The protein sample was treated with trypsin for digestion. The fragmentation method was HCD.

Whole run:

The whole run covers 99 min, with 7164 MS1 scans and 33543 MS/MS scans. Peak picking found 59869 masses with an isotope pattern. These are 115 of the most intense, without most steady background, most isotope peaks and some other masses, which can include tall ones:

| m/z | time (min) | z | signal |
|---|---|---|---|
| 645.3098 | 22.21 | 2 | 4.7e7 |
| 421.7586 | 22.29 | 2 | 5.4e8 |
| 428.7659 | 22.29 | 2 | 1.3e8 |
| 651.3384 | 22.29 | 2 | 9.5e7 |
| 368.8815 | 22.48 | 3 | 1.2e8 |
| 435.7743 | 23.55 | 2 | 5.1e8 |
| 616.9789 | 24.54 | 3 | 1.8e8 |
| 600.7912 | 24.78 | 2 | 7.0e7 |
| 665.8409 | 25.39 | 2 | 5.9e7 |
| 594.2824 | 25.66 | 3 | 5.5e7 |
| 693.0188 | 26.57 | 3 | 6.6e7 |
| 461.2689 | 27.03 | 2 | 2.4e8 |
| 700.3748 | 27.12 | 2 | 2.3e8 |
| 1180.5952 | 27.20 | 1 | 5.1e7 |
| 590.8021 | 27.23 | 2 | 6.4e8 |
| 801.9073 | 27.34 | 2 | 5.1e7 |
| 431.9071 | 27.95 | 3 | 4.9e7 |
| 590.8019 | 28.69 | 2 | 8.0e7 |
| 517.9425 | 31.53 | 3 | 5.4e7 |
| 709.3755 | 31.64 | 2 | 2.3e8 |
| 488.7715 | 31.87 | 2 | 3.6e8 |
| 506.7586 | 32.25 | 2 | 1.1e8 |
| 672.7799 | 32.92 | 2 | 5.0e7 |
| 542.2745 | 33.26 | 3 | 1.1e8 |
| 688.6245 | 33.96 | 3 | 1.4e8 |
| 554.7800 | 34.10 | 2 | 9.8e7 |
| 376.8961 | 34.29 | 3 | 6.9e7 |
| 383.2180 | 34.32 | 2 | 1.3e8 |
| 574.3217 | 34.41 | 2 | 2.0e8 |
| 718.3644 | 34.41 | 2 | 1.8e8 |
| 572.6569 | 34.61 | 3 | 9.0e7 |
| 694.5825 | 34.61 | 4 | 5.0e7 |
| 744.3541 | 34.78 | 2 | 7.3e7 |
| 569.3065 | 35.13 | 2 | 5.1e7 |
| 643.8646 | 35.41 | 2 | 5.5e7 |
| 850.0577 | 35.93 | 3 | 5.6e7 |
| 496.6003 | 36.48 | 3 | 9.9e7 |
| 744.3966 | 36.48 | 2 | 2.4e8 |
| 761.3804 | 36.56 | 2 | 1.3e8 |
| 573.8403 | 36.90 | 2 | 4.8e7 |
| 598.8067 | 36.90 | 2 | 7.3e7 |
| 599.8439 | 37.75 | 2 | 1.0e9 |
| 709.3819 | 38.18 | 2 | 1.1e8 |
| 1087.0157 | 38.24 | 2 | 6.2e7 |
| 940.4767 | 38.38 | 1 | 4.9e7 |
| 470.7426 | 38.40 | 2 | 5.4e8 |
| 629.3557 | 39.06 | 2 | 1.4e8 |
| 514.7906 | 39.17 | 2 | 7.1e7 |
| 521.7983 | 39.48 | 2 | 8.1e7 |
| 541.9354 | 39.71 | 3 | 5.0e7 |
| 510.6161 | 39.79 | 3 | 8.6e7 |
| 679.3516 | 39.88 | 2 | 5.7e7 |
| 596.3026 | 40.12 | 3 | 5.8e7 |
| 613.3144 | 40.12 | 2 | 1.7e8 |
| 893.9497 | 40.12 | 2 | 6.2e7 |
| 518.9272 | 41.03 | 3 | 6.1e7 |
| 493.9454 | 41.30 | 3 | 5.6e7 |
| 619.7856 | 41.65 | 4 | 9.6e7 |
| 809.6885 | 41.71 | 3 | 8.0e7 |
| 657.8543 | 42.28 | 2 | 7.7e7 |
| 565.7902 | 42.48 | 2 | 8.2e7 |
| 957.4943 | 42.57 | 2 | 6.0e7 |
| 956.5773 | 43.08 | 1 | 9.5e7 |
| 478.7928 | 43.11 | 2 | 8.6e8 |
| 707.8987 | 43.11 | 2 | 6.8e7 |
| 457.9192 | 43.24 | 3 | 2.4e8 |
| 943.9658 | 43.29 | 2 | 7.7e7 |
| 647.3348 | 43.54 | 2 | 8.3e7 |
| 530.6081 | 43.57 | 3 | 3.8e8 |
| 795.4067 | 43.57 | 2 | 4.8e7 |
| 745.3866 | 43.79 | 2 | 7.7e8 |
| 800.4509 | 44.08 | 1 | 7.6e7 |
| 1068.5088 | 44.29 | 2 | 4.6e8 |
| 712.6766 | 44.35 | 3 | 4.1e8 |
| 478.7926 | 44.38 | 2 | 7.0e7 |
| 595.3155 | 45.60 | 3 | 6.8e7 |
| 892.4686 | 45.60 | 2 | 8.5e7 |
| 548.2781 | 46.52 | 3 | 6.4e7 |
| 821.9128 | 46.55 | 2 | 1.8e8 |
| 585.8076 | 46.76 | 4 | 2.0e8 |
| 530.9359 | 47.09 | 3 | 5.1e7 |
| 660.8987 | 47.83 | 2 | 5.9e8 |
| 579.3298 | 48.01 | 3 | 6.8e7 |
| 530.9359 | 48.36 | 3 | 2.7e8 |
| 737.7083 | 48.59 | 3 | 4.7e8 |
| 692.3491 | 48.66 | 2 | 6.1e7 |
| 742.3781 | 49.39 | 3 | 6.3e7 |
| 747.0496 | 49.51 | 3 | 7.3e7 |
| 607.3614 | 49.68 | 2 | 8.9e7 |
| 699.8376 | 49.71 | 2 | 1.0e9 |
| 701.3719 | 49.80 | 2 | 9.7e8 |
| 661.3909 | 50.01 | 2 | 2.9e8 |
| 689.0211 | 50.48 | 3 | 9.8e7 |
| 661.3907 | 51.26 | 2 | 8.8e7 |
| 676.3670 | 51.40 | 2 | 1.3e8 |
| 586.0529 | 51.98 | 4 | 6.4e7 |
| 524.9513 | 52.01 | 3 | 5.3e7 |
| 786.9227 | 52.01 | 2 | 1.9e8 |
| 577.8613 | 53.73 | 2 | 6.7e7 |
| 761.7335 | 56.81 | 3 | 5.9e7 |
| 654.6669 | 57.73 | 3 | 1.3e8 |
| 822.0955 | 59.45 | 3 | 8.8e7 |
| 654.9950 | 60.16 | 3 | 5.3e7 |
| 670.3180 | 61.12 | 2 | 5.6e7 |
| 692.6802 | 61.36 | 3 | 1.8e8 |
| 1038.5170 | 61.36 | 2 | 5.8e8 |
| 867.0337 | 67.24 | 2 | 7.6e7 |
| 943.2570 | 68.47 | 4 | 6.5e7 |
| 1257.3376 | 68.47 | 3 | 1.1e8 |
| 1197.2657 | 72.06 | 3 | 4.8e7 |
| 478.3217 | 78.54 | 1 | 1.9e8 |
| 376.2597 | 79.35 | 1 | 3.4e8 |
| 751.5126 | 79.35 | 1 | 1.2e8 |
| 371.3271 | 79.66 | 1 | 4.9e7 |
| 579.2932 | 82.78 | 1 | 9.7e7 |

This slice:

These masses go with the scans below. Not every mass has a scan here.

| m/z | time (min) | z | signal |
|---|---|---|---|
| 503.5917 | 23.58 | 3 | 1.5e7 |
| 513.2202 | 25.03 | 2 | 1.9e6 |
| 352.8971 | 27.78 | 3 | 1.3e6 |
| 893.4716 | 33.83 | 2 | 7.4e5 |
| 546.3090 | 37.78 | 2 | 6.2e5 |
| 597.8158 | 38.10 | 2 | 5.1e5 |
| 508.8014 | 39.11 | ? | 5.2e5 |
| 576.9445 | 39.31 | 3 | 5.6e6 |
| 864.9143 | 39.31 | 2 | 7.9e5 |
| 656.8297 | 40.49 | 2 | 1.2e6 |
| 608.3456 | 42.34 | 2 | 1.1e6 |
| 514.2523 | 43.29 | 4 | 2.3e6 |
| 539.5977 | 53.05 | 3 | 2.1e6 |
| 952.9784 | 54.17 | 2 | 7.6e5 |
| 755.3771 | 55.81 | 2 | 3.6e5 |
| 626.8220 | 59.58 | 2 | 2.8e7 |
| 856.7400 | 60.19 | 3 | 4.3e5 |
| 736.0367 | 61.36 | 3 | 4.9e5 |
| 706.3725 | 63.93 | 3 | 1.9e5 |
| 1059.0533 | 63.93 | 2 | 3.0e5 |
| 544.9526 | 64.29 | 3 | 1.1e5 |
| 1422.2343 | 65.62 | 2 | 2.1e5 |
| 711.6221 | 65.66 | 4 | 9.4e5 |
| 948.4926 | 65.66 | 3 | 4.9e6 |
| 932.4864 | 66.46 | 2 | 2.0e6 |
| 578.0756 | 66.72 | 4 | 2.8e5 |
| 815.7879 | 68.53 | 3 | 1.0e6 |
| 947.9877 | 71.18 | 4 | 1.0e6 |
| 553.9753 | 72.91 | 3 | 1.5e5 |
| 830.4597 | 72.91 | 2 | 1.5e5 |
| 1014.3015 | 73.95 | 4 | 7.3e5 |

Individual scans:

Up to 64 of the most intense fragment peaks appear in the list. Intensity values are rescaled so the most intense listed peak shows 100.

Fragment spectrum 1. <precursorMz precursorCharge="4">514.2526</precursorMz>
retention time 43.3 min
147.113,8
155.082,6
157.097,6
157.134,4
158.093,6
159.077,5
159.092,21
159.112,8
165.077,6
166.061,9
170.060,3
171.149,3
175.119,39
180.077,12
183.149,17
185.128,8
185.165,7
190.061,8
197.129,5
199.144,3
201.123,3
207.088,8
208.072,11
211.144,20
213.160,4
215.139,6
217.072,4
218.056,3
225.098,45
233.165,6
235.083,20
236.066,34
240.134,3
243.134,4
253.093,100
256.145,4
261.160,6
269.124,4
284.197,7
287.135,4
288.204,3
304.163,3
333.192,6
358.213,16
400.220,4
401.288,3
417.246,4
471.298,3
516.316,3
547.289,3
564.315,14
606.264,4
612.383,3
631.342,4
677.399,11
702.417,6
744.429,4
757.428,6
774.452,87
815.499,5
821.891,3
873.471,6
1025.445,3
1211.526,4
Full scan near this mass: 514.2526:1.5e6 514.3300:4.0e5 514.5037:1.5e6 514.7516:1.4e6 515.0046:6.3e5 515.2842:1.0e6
Fragment annotation: 159.092 [immonium W]; 147.113 [y(1)]; 333.192 [y(2)]; 159.077 [b(2)]; 240.134 [b(3)-H2O]; 547.289 [y(4)]; 821.891 [y(13)^2+]
Proposed peptide: ASVGPWEERPGHFGDVWK (probable, 90%)

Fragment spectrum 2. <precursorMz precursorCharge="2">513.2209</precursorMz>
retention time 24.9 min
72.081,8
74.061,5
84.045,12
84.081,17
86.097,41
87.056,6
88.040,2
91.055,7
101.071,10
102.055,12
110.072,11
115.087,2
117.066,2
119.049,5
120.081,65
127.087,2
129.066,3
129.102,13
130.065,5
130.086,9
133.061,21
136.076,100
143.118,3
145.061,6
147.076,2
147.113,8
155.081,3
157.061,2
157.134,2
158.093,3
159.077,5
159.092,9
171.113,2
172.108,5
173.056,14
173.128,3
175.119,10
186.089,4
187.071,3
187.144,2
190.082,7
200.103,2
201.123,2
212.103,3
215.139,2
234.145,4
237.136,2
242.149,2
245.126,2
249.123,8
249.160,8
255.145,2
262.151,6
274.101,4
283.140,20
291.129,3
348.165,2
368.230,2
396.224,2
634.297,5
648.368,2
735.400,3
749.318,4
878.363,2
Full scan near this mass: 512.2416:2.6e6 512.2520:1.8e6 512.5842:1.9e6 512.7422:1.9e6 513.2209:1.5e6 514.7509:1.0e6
Fragment annotation: 120.081 [immonium F]; 102.055 [immonium E]; 84.045 [immonium E-H2O]; 175.119 [y(1)]; 159.092 [immonium W]; 249.123 [a(2)]; 262.151 [y(2)]; 634.297 [y(5)]; 749.318 [y(6)]; 158.093 [y(1)-NH3]; 88.040 [immonium D]; 245.126 [y(2)-NH3]; 878.363 [y(7)]
Proposed peptide: FEDGWESR (secure, 99%)

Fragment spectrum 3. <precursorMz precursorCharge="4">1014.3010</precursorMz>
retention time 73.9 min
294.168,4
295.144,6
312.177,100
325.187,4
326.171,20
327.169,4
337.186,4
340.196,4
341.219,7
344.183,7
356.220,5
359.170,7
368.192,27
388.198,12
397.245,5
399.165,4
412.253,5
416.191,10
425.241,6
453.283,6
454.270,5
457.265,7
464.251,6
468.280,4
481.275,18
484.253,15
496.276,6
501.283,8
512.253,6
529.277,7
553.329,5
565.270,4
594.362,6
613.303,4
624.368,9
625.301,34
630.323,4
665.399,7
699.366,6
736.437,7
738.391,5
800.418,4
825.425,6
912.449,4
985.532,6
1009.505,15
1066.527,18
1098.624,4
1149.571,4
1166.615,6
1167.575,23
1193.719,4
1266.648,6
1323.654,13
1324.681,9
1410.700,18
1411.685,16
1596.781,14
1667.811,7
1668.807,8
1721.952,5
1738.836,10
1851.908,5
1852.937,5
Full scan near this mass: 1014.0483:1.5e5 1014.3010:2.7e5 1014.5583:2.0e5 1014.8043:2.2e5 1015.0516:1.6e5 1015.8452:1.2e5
Fragment annotation: 312.177 [y(2)]; 625.301 [y(5)]; 368.192 [int(PGVN)]; 1167.575 [y(11)]; 326.171 [int(PDI)]; 481.275 [int(PGVNI)]; 1410.700 [y(14)]; 1066.527 [y(10)]; 1009.505 [y(9)]; 1596.781 [y(15)]; 1323.654 [y(13)]; 388.198 [a(4)]; 416.191 [b(4)]; 1738.836 [y(17)]; 1668.807 [y(16) isotope]; 501.283 [a(5)]; 341.219 [int(NIL)]; 359.170 [int(PNF)]; 344.183 [int(TLE)]; 457.265 [int(LTLE)]; 1667.811 [y(16)]; 529.277 [b(5)]; 985.532 [b(9)]; 825.425 [y(7)]; 496.276 [int(PDIVA)]; 594.362 [int(PGVNIL)]; 1266.648 [y(12)]; 512.253 [b(5)-NH3]; 425.241 [int(PDIV)]; 1166.615 [y(23)^2+]; 412.253 [int(NILA)]; 356.220 [int(LEI)]; 738.391 [y(6)]; 1851.908 [y(18)]; 1721.952 [b(16)]; 325.187 [int(VAPG)]; 613.303 [b(6)-NH3]; 912.449 [y(8)]; 294.168 [y(2)-H2O]; 630.323 [b(6)]; 1098.624 [b(10)]; 399.165 [b(4)-NH3]; 1149.571 [y(11)-H2O]
Proposed peptide: GPNFLTLEILKPDIVAPGVNILAAWSGVTGPSSLPTDHR selected as M+1 (secure, 98%)

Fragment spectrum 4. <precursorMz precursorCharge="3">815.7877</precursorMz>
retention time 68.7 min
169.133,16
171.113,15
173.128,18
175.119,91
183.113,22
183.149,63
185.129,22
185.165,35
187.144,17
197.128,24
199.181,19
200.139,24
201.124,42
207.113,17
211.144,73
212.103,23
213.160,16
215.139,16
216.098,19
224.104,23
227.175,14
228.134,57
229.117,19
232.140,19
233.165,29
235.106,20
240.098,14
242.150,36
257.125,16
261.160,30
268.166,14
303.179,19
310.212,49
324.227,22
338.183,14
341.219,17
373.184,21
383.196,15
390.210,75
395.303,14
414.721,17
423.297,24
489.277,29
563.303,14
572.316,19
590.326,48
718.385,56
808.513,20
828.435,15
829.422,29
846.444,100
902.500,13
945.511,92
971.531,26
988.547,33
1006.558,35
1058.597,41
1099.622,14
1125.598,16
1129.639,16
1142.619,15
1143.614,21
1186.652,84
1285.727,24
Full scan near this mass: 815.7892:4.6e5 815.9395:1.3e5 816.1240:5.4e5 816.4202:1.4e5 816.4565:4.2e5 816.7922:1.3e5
Fragment annotation: nothing assigned
Proposed peptide: unknown

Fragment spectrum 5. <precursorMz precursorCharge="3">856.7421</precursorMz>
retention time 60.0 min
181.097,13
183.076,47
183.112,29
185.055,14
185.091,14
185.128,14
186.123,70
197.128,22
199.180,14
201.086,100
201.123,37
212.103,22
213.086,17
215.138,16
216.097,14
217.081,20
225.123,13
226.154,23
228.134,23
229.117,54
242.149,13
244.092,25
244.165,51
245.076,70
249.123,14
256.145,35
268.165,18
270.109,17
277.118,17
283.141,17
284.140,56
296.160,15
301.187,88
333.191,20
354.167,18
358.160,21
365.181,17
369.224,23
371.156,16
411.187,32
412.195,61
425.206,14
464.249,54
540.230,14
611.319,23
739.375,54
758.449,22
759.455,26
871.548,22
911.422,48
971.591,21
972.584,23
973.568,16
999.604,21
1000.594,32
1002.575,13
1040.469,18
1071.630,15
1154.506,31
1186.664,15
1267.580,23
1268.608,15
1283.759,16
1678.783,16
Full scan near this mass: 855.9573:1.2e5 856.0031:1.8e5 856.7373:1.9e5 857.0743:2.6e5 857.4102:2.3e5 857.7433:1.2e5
Fragment annotation: 201.086 [b(2)]; 301.187 [y(3)]; 412.195 [int(PWQ)]; 739.375 [y(7)]; 464.249 [y(4)]; 244.165 [y(2)]; 911.422 [y(9)]; 183.076 [b(2)-H2O]; 411.187 [b(4)-H2O]; 1154.506 [y(11)]; 244.092 [int(DGA)]; 1267.580 [y(12)]; 611.319 [y(5)]; 226.154 [y(2)-H2O]; 358.160 [int(LDE)]; 333.191 [int(FGK)]; 1040.469 [y(10)]; 1678.783 [y(15)]; 296.160 [b(3)-H2O]; 540.230 [b(5)-H2O]
Proposed peptide: EALDEFGKPWQLNEGDGAFYGPK (secure, 99%)

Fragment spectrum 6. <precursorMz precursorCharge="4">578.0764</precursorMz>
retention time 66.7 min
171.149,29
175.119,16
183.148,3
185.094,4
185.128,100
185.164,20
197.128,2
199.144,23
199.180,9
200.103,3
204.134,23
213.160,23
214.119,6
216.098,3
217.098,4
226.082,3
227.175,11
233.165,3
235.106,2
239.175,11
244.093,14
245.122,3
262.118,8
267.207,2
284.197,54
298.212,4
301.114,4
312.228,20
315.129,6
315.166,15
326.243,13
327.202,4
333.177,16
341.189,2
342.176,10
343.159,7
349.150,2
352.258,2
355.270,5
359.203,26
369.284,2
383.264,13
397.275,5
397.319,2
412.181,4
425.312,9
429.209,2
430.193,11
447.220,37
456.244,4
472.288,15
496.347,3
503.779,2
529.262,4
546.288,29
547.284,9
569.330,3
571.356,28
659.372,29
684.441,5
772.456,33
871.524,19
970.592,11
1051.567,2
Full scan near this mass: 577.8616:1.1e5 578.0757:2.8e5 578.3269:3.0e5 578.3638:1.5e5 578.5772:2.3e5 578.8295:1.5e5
Fragment annotation: 571.356 [y(5)]; 359.203 [y(3)]; 175.119 [y(1)]; 472.288 [y(4)]; 342.176 [y(3)-NH3]; 262.118 [b(2)]; 684.441 [y(6)]; 245.122 [y(2)-NH3]; 1051.567 [b(9)]; 349.150 [b(3)]; 341.189 [y(3)-H2O]
Proposed peptide: FNSPLAHK[+43.0058]IIAGADFIVIPSR (outside chance, 35%)

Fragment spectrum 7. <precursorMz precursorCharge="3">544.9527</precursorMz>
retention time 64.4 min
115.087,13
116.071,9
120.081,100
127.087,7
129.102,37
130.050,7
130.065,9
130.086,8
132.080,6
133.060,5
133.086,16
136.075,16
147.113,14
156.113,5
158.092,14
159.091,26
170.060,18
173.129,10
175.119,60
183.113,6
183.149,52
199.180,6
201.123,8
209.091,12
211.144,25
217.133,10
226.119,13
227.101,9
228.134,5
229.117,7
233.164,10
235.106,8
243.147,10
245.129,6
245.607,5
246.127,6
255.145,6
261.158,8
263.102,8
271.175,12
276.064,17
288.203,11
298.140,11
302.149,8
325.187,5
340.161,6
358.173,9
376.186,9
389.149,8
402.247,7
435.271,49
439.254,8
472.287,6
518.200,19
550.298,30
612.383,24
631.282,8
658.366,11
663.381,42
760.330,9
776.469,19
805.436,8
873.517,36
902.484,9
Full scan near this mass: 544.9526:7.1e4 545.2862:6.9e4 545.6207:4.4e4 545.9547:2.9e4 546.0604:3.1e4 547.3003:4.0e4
Fragment annotation: 120.081 [immonium F]; 175.119 [y(1)]; 183.149 [int(PL-CO)]; 435.271 [y(3)]; 663.381 [y(5)]; 873.517 [y(7)]; 550.298 [y(4)]; 211.144 [int(PL)]; 776.469 [y(6)]; 518.200 [b(4)]; 276.064 [int(DC[+57.0215])]; 158.092 [y(1)-NH3]; 226.119 [b(2)-NH3]; 271.175 [y(2)-NH3]; 209.091 [int(EP-H2O)]; 288.203 [y(2)]; 233.164 [int(FL-CO)]; 243.147 [b(2)]; 227.101 [int(EP)]; 376.186 [int(LDF)]; 358.173 [b(3)]; 760.330 [b(6)]; 261.158 [int(FL)]; 439.254 [int(PLLD)]; 201.123 [int(LD-CO)]; 263.102 [int(DF)]; 389.149 [int(DC[+57.0215]L)]; 631.282 [b(5)]; 235.106 [int(DF-CO)]; 229.117 [int(LD)]; 340.161 [b(3)-H2O]
Proposed peptide: NKDC[+57.0215]LEPLLDFLR (secure, 99%)

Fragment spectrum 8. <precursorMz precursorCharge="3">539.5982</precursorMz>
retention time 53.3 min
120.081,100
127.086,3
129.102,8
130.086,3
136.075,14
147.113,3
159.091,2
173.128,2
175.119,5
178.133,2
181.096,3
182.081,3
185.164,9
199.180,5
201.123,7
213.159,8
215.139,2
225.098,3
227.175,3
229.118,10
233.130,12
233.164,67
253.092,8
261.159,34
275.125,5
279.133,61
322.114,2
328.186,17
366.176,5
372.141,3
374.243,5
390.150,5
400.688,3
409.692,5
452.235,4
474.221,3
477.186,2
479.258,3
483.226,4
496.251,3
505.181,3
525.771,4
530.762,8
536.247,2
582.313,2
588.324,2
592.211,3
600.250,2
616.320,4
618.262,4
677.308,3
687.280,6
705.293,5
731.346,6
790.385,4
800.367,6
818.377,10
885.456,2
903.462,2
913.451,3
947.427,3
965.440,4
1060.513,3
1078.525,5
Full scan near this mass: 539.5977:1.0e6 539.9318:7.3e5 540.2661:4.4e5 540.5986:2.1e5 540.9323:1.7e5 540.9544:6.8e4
Fragment annotation: 120.081 [immonium F]; 233.164 [a(2)]; 279.133 [y(2)]; 261.159 [b(2)]; 136.075 [immonium Y]; 229.118 [int(LD)]; 253.092 [int(DH)]; 530.762 [b(9)-H2O^2+]; 201.123 [int(SI)]; 275.125 [int(HH)]; 366.176 [int(LDH)]; 199.180 [int(LL-CO)]; 390.150 [int(DHH)]; 374.243 [b(3)]; 1078.525 [b(9)]; 505.181 [int(DHHD)]; 1060.513 [b(9)-H2O]; 227.175 [int(LL)]; 182.081 [y(1)]; 677.308 [y(6)-CH4SO]; 225.098 [int(DH-CO)]; 496.251 [b(8)^2+]; 479.258 [int(LLDH)]; 477.186 [int(HHDS)]; 173.128 [int(SI-CO)]
Proposed peptide: LFLLDHHDSIM[+15.9949]PY (probable, 90%) or LFILDHHDSLM[+15.9949]PY (outside chance, 10%)

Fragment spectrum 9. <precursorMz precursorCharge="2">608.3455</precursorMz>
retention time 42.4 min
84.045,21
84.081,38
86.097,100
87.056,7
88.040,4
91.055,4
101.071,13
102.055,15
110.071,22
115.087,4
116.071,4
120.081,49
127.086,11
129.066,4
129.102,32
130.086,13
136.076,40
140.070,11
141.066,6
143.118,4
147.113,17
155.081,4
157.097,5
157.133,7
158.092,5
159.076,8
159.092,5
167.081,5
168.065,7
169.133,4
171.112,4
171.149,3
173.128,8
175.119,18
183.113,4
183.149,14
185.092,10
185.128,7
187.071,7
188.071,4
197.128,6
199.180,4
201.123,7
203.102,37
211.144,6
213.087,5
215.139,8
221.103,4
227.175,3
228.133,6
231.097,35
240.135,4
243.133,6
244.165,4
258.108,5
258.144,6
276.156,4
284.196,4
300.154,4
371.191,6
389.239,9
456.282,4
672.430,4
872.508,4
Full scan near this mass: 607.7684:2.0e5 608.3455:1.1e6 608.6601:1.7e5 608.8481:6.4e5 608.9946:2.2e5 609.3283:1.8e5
Fragment annotation: 86.097 [immonium L/I]; 84.081 [immonium K-NH3]; 203.102 [a(2)]; 231.097 [b(2)]; 129.102 [y(1)-H2O]; 84.045 [immonium E-H2O]; 147.113 [y(1)]; 102.055 [immonium E]; 130.086 [y(1)-NH3]; 389.239 [y(3)]; 258.144 [y(2)-H2O]; 371.191 [int(LAEG)]; 213.087 [b(2)-H2O]; 258.108 [int(AEG)]; 300.154 [int(EGL)]; 276.156 [y(2)]; 284.196 [int(GLI)]; 672.430 [y(6)]; 872.508 [y(8)]
Proposed peptide: TELAEGLILEK (secure, 99%)

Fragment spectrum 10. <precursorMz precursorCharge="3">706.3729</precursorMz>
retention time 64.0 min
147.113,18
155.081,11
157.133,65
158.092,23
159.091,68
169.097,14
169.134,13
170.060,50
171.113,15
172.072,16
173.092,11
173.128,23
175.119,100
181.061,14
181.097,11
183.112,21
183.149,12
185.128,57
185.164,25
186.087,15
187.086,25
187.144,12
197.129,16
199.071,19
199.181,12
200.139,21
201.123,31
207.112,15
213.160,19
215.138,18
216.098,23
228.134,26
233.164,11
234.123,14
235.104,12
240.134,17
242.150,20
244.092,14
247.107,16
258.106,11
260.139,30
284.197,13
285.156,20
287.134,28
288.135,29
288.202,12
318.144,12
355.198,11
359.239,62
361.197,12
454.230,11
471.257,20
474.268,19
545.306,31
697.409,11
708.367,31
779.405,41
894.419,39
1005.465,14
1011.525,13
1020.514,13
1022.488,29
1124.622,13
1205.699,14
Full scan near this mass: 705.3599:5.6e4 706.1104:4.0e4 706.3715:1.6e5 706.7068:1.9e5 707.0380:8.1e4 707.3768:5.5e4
Fragment annotation: 175.119 [y(1)]; 157.133 [a(2)]; 359.239 [y(3)]; 185.128 [b(2)]; 779.405 [y(7)]; 894.419 [y(8)]; 545.306 [y(5)]; 708.367 [y(6)]; 1022.488 [y(9)]; 287.134 [int(TNA)]; 158.092 [y(1)-NH3]; 285.156 [int(IGN)]; 471.257 [b(5)]; 242.150 [int(AIG)]; 474.268 [y(4)]; 1005.465 [y(9)-NH3]; 288.202 [y(2)]; 258.106 [int(ADA)]; 454.230 [b(5)-NH3]
Proposed peptide: ALTNAIGNLNIQDAYADALR (secure, 99%)

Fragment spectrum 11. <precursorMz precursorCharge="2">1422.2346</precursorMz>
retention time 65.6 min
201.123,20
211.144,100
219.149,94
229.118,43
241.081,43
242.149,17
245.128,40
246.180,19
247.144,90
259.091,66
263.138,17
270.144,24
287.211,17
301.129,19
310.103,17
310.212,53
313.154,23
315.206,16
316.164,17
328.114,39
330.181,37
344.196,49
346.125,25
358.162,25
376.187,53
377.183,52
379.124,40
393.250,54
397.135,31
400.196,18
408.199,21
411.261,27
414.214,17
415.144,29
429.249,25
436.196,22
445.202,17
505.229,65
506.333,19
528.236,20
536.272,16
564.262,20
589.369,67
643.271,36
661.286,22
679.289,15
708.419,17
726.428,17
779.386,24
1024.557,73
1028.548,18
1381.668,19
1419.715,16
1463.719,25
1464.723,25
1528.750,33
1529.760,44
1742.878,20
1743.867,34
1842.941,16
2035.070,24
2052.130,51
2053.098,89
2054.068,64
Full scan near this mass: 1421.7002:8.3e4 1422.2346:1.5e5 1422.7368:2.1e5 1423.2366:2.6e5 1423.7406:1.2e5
Fragment annotation: 219.149 [a(2)]; 247.144 [b(2)]; 1024.557 [y(9)]; 589.369 [y(5)]; 505.229 [b(4)]; 310.212 [int(PLV)]; 376.187 [b(3)]; 344.196 [int(PFV)]; 1529.760 [y(13) isotope]; 328.114 [int(EES-H2O)]; 1743.867 [y(15) isotope]; 1528.750 [y(13)]; 411.261 [int(SIPL)]; 346.125 [int(EES)]; 358.162 [int(VEE)]; 2035.070 [y(18)-NH3]; 661.286 [b(6)-H2O]; 436.196 [int(PSNH)]; 1742.878 [y(15)]; 246.180 [y(2)]; 1381.668 [y(12)]; 726.428 [y(6)]; 679.289 [b(6)]
Proposed peptide: FVEESSIPLVTIFNNEPSNHPFVVK (secure, 98%)

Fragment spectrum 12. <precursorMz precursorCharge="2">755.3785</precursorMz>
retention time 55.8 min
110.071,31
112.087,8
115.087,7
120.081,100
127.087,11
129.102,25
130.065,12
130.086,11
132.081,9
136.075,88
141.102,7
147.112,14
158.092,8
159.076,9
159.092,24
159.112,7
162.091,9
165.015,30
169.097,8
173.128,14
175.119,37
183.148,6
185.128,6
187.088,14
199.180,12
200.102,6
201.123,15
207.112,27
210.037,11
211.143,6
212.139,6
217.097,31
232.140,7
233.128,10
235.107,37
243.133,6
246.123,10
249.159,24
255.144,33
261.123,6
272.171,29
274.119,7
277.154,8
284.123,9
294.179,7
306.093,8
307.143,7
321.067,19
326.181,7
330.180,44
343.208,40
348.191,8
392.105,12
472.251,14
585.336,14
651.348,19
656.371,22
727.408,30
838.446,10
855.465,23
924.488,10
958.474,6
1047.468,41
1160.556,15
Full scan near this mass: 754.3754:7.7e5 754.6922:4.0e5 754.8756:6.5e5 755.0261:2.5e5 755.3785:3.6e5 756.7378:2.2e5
Fragment annotation: 120.081 [immonium F]; 330.180 [b(3)-H2O]; 343.208 [y(3)]; 235.107 [b(2)]; 175.119 [y(1)]; 255.144 [y(2)-NH3]; 217.097 [b(2)-H2O]; 727.408 [y(7)]; 272.171 [y(2)]; 207.112 [a(2)]; 855.465 [y(8)]; 656.371 [y(6)]; 201.123 [int(SL)]; 472.251 [y(4)]; 585.336 [y(5)]; 173.128 [int(SL-CO)]; 838.446 [y(8)-NH3]; 158.092 [y(1)-NH3]; 169.097 [int(AP)]; 348.191 [b(3)]; 112.087 [immonium R-NH3]; 141.102 [int(AP-CO)]; 326.181 [y(3)-NH3]; 243.133 [int(LE)]; 185.128 [int(AL)]; 200.102 [int(QA)]
Proposed peptide: FSLFC[+57.0215]QAALEAPR (secure, 99%)

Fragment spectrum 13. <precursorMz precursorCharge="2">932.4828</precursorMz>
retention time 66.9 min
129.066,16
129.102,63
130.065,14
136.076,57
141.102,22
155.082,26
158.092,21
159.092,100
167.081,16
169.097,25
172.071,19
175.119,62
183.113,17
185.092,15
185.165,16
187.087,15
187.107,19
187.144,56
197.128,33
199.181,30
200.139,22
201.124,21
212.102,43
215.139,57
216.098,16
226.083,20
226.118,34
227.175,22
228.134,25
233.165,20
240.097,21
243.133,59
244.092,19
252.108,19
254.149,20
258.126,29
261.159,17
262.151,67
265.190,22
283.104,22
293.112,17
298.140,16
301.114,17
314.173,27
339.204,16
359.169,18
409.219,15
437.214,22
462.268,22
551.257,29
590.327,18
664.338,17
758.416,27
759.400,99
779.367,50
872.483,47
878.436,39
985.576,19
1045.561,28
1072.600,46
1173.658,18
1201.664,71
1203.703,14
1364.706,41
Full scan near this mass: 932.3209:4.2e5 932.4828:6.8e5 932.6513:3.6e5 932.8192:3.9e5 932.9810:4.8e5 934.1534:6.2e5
Fragment annotation: 159.092 [immonium W]; 759.400 [y(7)]; 175.119 [y(1)]; 243.133 [b(2)]; 215.139 [a(2)]; 136.076 [immonium Y]; 872.483 [y(8)]; 1072.600 [y(10)]; 1364.706 [y(12)]; 314.173 [b(3)]; 462.268 [y(4)]; 158.092 [y(1)-NH3]; 985.576 [y(9)]; 298.140 [int(PAE)]
Proposed peptide: ELAWYESILPAESSLR (secure, 99%)

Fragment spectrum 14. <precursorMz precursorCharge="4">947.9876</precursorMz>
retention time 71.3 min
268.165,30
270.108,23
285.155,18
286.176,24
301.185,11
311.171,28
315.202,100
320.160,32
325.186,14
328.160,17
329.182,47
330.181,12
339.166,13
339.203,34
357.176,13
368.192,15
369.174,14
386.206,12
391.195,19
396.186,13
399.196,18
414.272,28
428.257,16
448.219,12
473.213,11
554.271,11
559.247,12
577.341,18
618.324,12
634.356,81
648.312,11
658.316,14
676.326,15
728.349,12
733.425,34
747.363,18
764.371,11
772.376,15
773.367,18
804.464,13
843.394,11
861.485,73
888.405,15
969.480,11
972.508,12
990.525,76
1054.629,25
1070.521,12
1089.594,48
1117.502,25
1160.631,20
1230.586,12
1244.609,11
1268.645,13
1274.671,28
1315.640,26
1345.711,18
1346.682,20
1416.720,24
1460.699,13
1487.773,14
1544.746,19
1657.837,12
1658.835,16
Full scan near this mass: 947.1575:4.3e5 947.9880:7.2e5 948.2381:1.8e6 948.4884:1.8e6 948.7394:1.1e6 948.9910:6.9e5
Fragment annotation: nothing assigned
Proposed peptide: no peptide assigned

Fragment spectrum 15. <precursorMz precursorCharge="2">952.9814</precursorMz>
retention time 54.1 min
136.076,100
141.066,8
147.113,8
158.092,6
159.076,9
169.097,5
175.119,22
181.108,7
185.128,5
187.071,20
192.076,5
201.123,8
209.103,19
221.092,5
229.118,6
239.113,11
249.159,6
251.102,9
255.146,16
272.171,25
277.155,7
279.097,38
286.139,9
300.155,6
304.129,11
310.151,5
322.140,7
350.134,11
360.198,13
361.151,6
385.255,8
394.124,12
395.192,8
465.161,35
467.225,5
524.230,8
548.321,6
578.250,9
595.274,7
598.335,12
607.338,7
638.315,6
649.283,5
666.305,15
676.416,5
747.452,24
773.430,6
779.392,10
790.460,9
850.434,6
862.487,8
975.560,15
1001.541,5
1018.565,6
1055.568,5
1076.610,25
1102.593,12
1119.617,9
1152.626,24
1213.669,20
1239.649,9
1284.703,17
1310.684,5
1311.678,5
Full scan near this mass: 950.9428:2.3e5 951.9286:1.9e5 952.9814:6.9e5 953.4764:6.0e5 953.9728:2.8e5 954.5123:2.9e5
Fragment annotation: nothing assigned
Proposed peptide: unidentified

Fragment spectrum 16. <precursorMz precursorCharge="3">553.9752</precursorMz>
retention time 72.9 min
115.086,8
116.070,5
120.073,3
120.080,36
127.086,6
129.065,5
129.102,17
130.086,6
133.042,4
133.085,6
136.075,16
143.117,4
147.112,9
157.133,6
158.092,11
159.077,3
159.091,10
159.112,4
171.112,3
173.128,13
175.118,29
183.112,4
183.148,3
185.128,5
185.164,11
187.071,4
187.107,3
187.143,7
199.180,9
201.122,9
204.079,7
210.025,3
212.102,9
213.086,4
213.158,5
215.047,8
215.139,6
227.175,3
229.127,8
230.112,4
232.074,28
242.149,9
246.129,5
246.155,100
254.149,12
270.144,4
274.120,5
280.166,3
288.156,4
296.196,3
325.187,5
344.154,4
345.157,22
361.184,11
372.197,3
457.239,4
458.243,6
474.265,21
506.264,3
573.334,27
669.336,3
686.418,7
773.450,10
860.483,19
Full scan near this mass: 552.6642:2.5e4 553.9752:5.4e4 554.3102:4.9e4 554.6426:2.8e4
Fragment annotation: 246.155 [y(2)]; 175.118 [y(1)]; 232.074 [b(2)]; 573.334 [y(5)]; 345.157 [b(3)]; 474.265 [y(4)]; 860.483 [y(8)]; 173.128 [int(LS-CO)]; 361.184 [y(3)]; 158.092 [y(1)-NH3]; 185.164 [int(LV-CO)]; 773.450 [y(7)]; 199.180 [int(LL-CO)]; 212.102 [int(QT-H2O)]; 242.149 [int(LQ)]; 201.122 [int(LS)]; 229.127 [y(2)-NH3]; 187.143 [int(TL-CO)]; 204.079 [a(2)]; 686.418 [y(6)]; 215.139 [int(TL)]; 458.243 [b(4)]; 213.158 [int(LV)]; 274.120 [int(C[+57.0215]L)]; 344.154 [y(3)-NH3]; 133.042 [immonium C(cam)]; 288.156 [int(LSS)]; 270.144 [int(LSS-H2O)]; 183.112 [int(LS-H2O)]; 187.071 [int(DA)]; 230.112 [int(QT)]; 457.239 [y(4)-NH3]; 159.077 [int(DA-CO)]; 669.336 [b(6)-H2O]; 227.175 [int(LL)]
Proposed peptide: AC[+57.0215]LLQTLSSLVLDAR (secure, 99%)

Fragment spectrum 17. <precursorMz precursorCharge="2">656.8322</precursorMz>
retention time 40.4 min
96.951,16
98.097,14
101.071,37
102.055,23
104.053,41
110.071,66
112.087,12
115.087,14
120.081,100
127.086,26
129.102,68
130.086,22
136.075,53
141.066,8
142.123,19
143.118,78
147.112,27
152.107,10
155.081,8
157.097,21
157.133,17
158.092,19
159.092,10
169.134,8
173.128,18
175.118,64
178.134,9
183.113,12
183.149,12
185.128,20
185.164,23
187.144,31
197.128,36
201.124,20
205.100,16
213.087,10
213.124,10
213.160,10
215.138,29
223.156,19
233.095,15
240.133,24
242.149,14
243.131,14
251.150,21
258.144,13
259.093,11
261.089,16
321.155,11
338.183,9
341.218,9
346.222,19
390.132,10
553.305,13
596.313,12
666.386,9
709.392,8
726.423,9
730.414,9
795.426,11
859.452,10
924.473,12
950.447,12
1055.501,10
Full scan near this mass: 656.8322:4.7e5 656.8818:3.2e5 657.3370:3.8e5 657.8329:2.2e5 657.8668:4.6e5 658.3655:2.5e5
Fragment annotation: nothing assigned
Proposed peptide: unknown

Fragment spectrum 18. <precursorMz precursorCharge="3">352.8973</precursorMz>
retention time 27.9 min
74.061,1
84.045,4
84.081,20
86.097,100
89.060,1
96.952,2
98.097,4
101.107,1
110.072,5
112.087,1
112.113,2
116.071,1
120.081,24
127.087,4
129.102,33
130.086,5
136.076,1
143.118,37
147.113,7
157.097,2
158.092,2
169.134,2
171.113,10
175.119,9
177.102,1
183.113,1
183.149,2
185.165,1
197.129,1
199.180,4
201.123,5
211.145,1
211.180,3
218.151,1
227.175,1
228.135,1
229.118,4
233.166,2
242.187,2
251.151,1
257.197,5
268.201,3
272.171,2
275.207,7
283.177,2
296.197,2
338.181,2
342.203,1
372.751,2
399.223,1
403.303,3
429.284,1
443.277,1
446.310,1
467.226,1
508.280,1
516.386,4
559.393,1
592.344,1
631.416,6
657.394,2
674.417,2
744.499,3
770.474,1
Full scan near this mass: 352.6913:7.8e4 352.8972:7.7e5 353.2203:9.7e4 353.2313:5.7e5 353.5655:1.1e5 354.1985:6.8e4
Fragment annotation: nothing assigned
Proposed peptide: unknown

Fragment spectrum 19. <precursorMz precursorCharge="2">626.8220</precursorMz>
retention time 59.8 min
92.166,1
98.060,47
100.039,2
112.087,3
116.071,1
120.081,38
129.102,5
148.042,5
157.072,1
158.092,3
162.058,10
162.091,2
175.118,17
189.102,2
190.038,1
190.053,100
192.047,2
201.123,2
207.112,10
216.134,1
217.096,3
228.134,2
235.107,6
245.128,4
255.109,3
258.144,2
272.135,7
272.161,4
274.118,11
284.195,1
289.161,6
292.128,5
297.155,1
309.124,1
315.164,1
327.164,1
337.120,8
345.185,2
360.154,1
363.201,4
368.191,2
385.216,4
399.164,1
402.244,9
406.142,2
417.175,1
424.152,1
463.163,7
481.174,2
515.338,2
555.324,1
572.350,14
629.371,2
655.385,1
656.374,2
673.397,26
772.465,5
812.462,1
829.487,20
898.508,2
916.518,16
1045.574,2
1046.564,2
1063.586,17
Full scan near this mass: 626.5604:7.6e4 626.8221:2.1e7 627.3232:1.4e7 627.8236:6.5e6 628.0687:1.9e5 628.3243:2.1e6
Fragment annotation: 190.053 [b(1)]; 120.081 [immonium F]; 673.397 [y(6)]; 829.487 [y(8)]; 1063.586 [y(10)]; 175.118 [y(1)]; 916.518 [y(9)]; 572.350 [y(5)]; 274.118 [int(FSG-H2O)]; 162.058 [a(1)]; 207.112 [int(FS-CO)]; 402.244 [y(3)]; 337.120 [b(2)]; 272.135 [y(2)-NH3]; 463.163 [b(4)-H2O]; 235.107 [int(FS)]; 289.161 [y(2)]; 772.465 [y(7)]; 292.128 [int(FSG)]; 385.216 [y(3)-NH3]; 272.161 [int(TGI)]; 158.092 [y(1)-NH3]; 112.087 [immonium R-NH3]; 217.096 [int(FS-H2O)]; 228.134 [int(LN)]; 258.144 [int(GVT)]; 406.142 [b(3)-H2O]; 1045.574 [y(10)-H2O]; 656.374 [y(6)-NH3]; 898.508 [y(9)-H2O]; 1046.564 [y(10)-NH3]; 481.174 [b(4)]; 201.123 [int(VT)]; 424.152 [b(3)]; 315.164 [int(GVTG)]; 812.462 [y(8)-NH3]; 655.385 [y(6)-H2O]; 555.324 [y(5)-NH3]; 417.175 [b(4)-CH4SO]; 309.124 [a(2)]; 360.154 [b(3)-CH4SO]; 284.195 [int(GIL)]
Proposed peptide: [+42.0106]-M[+15.9949]FSGVTGILNR (probable, 90%) or [+42.0106]-M[+15.9949]FSGVTGIINR (outside chance, 5%)

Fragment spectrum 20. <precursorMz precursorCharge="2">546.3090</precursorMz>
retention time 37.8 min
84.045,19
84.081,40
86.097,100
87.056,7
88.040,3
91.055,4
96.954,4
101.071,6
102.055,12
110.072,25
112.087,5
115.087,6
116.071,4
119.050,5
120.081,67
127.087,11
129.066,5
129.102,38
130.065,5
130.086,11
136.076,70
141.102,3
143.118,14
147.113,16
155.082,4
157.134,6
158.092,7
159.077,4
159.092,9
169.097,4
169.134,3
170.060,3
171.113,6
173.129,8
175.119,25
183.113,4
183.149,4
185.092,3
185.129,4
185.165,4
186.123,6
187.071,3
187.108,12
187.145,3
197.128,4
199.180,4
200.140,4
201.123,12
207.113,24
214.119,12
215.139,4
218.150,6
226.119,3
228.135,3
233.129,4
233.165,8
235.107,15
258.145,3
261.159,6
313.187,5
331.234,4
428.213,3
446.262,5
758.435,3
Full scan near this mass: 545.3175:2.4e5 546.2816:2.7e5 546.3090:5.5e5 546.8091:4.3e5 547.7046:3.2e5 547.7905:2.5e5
Fragment annotation: 86.097 [immonium L/I]; 136.076 [immonium Y]; 84.081 [immonium K-NH3]; 129.102 [y(1)-H2O]; 207.113 [a(2)]; 147.113 [y(1)]; 235.107 [b(2)]; 201.123 [y(2)-NH3]; 130.086 [y(1)-NH3]; 87.056 [immonium N]; 218.150 [y(2)]; 446.262 [y(4)]; 313.187 [int(VNV)]; 200.140 [y(2)-H2O]; 331.234 [y(3)]; 88.040 [immonium D]; 758.435 [y(7)]; 428.213 [int(NVVD)]
Proposed peptide: YAVNVVDLAK (uncertain, 50%) or YAVNVVDIAK (uncertain, 50%)

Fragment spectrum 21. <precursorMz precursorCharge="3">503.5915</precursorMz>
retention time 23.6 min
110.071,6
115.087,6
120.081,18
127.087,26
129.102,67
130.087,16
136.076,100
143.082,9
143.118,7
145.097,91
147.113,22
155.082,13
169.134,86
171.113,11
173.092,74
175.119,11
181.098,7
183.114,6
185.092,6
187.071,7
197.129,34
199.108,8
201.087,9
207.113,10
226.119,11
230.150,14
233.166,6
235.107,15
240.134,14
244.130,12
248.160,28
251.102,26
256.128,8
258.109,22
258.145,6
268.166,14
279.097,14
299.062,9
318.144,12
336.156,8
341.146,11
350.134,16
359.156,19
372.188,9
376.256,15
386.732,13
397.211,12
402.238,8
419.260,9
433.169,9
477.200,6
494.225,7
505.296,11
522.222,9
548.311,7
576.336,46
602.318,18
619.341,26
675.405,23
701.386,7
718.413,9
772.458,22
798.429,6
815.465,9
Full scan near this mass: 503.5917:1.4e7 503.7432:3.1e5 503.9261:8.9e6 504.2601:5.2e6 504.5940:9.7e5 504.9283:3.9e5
Fragment annotation: 136.076 [immonium Y]; 145.097 [a(2)]; 169.134 [int(PV-CO)]; 173.092 [b(2)]; 129.102 [y(1)-H2O]; 197.129 [int(PV)]; 248.160 [y(2)]; 251.102 [int(DY-CO)]; 619.341 [y(5)]; 258.109 [int(AAD)]; 147.113 [y(1)]; 359.156 [b(4)]; 602.318 [y(5)-NH3]; 130.087 [y(1)-NH3]; 350.134 [int(ADY)]; 235.107 [int(YA)]; 230.150 [y(2)-H2O]; 279.097 [int(DY)]; 268.166 [int(PVA)]; 155.082 [b(2)-H2O]; 244.130 [b(3)]; 318.144 [int(YAT-H2O)]; 397.211 [int(PVAE)]; 226.119 [b(3)-H2O]; 171.113 [int(VA)]; 341.146 [b(4)-H2O]; 207.113 [int(YA-CO)]; 201.087 [int(AE)]; 419.260 [y(3)]; 522.222 [b(5)]; 372.188 [int(AEK[+43.0058])]; 815.465 [y(7)]; 143.082 [int(AA)]; 718.413 [y(6)]; 199.108 [int(TP)]; 336.156 [int(YAT)]; 402.238 [y(3)-NH3]; 143.118 [int(VA-CO)]; 494.225 [a(5)]; 701.386 [y(6)-NH3]; 548.311 [y(4)]; 187.071 [int(AD)]; 181.098 [int(TP-H2O)]; 115.087 [int(AA-CO)]; 798.429 [y(7)-NH3]
Proposed peptide: TAADYATPVAEK[+43.0058]TK (favoured, 75%)

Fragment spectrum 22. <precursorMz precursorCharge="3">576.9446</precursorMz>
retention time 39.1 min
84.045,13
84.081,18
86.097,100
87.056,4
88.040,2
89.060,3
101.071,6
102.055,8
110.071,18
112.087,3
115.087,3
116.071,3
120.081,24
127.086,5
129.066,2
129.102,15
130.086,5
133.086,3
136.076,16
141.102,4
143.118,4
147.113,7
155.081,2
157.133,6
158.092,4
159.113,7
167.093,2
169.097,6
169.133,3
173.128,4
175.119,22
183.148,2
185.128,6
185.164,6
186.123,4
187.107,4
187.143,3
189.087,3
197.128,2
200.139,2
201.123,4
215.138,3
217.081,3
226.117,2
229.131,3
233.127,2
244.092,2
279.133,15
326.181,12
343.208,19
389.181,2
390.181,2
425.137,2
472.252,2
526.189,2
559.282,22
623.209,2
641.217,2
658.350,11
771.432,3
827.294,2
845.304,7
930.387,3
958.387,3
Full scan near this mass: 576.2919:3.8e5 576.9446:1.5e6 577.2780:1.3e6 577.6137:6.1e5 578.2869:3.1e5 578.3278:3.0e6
Fragment annotation: 86.097 [immonium L/I]; 120.081 [immonium F]; 559.282 [y(5)]; 175.119 [y(1)]; 343.208 [y(3)]; 110.071 [immonium H]; 84.045 [immonium E-H2O]; 326.181 [y(3)-NH3]; 658.350 [y(6)]; 102.055 [immonium E]; 845.304 [b(8)]; 159.113 [int(VS-CO)]; 169.097 [int(PA)]; 158.092 [y(1)-NH3]; 141.102 [int(PA-CO)]; 187.107 [int(VS)]; 958.387 [b(9)]; 229.131 [y(2)-NH3]; 189.087 [a(2)]; 771.432 [y(7)]; 112.087 [immonium R-NH3]; 217.081 [b(2)]; 930.387 [a(9)]; 827.294 [b(8)-H2O]; 526.189 [b(5)]; 641.217 [b(6)]; 472.252 [y(4)]; 623.209 [b(6)-H2O]; 88.040 [immonium D]; 425.137 [int(GHDD)]
Proposed peptide: SEGHDDFGLLVSEPAR (secure, 99%)

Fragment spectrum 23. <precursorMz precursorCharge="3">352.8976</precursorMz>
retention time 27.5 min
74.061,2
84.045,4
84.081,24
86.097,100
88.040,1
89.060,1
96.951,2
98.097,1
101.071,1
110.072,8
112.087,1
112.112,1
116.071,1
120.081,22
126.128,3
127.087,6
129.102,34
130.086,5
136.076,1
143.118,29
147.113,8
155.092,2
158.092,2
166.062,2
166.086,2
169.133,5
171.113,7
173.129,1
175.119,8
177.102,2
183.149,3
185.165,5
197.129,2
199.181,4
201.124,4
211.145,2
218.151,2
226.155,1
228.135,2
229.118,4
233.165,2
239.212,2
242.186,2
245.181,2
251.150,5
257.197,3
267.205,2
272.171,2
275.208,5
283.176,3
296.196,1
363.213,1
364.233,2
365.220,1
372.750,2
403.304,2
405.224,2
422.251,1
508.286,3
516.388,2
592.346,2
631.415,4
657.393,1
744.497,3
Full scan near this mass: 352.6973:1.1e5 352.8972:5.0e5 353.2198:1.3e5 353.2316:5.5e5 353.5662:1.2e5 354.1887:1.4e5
Fragment annotation: nothing assigned
Proposed peptide: no confident match

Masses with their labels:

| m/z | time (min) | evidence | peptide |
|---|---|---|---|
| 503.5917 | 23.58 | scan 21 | TAADYATPVAEK[+43.0058]TK (uncertain) |
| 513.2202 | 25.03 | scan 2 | FEDGWESR |
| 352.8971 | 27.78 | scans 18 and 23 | unlabelled |
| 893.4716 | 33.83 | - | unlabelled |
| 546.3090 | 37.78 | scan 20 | YAVNVVDLAK (I or L uncertain) |
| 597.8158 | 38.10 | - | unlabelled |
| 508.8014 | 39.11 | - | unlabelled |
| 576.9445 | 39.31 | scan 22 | SEGHDDFGLLVSEPAR |
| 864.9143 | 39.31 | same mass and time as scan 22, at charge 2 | SEGHDDFGLLVSEPAR |
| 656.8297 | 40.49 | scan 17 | unlabelled |
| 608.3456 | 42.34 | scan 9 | TELAEGLILEK |
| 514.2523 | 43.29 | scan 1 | ASVGPWEERPGHFGDVWK |
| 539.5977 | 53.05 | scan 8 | LFLLDHHDSIM[+15.9949]PY |
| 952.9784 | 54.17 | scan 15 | unlabelled |
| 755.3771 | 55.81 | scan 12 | FSLFC[+57.0215]QAALEAPR |
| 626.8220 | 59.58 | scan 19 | [+42.0106]-M[+15.9949]FSGVTGILNR |
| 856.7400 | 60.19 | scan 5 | EALDEFGKPWQLNEGDGAFYGPK |
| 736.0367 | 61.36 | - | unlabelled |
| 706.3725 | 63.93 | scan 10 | ALTNAIGNLNIQDAYADALR |
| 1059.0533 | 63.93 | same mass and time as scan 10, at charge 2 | ALTNAIGNLNIQDAYADALR |
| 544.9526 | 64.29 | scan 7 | NKDC[+57.0215]LEPLLDFLR |
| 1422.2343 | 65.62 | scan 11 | FVEESSIPLVTIFNNEPSNHPFVVK |
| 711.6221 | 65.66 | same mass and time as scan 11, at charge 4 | FVEESSIPLVTIFNNEPSNHPFVVK |
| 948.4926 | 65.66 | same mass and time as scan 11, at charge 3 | FVEESSIPLVTIFNNEPSNHPFVVK |
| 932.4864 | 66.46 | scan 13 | ELAWYESILPAESSLR |
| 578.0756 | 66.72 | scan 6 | FNSPLAHK[+43.0058]IIAGADFIVIPSR (only a guess) |
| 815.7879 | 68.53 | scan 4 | unlabelled |
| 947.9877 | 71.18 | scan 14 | unlabelled |
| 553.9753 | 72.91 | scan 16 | AC[+57.0215]LLQTLSSLVLDAR |
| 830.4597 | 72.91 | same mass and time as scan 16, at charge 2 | AC[+57.0215]LLQTLSSLVLDAR |
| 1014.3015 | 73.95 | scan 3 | GPNFLTLEILKPDIVAPGVNILAAWSGVTGPSSLPTDHR selected as M+1 |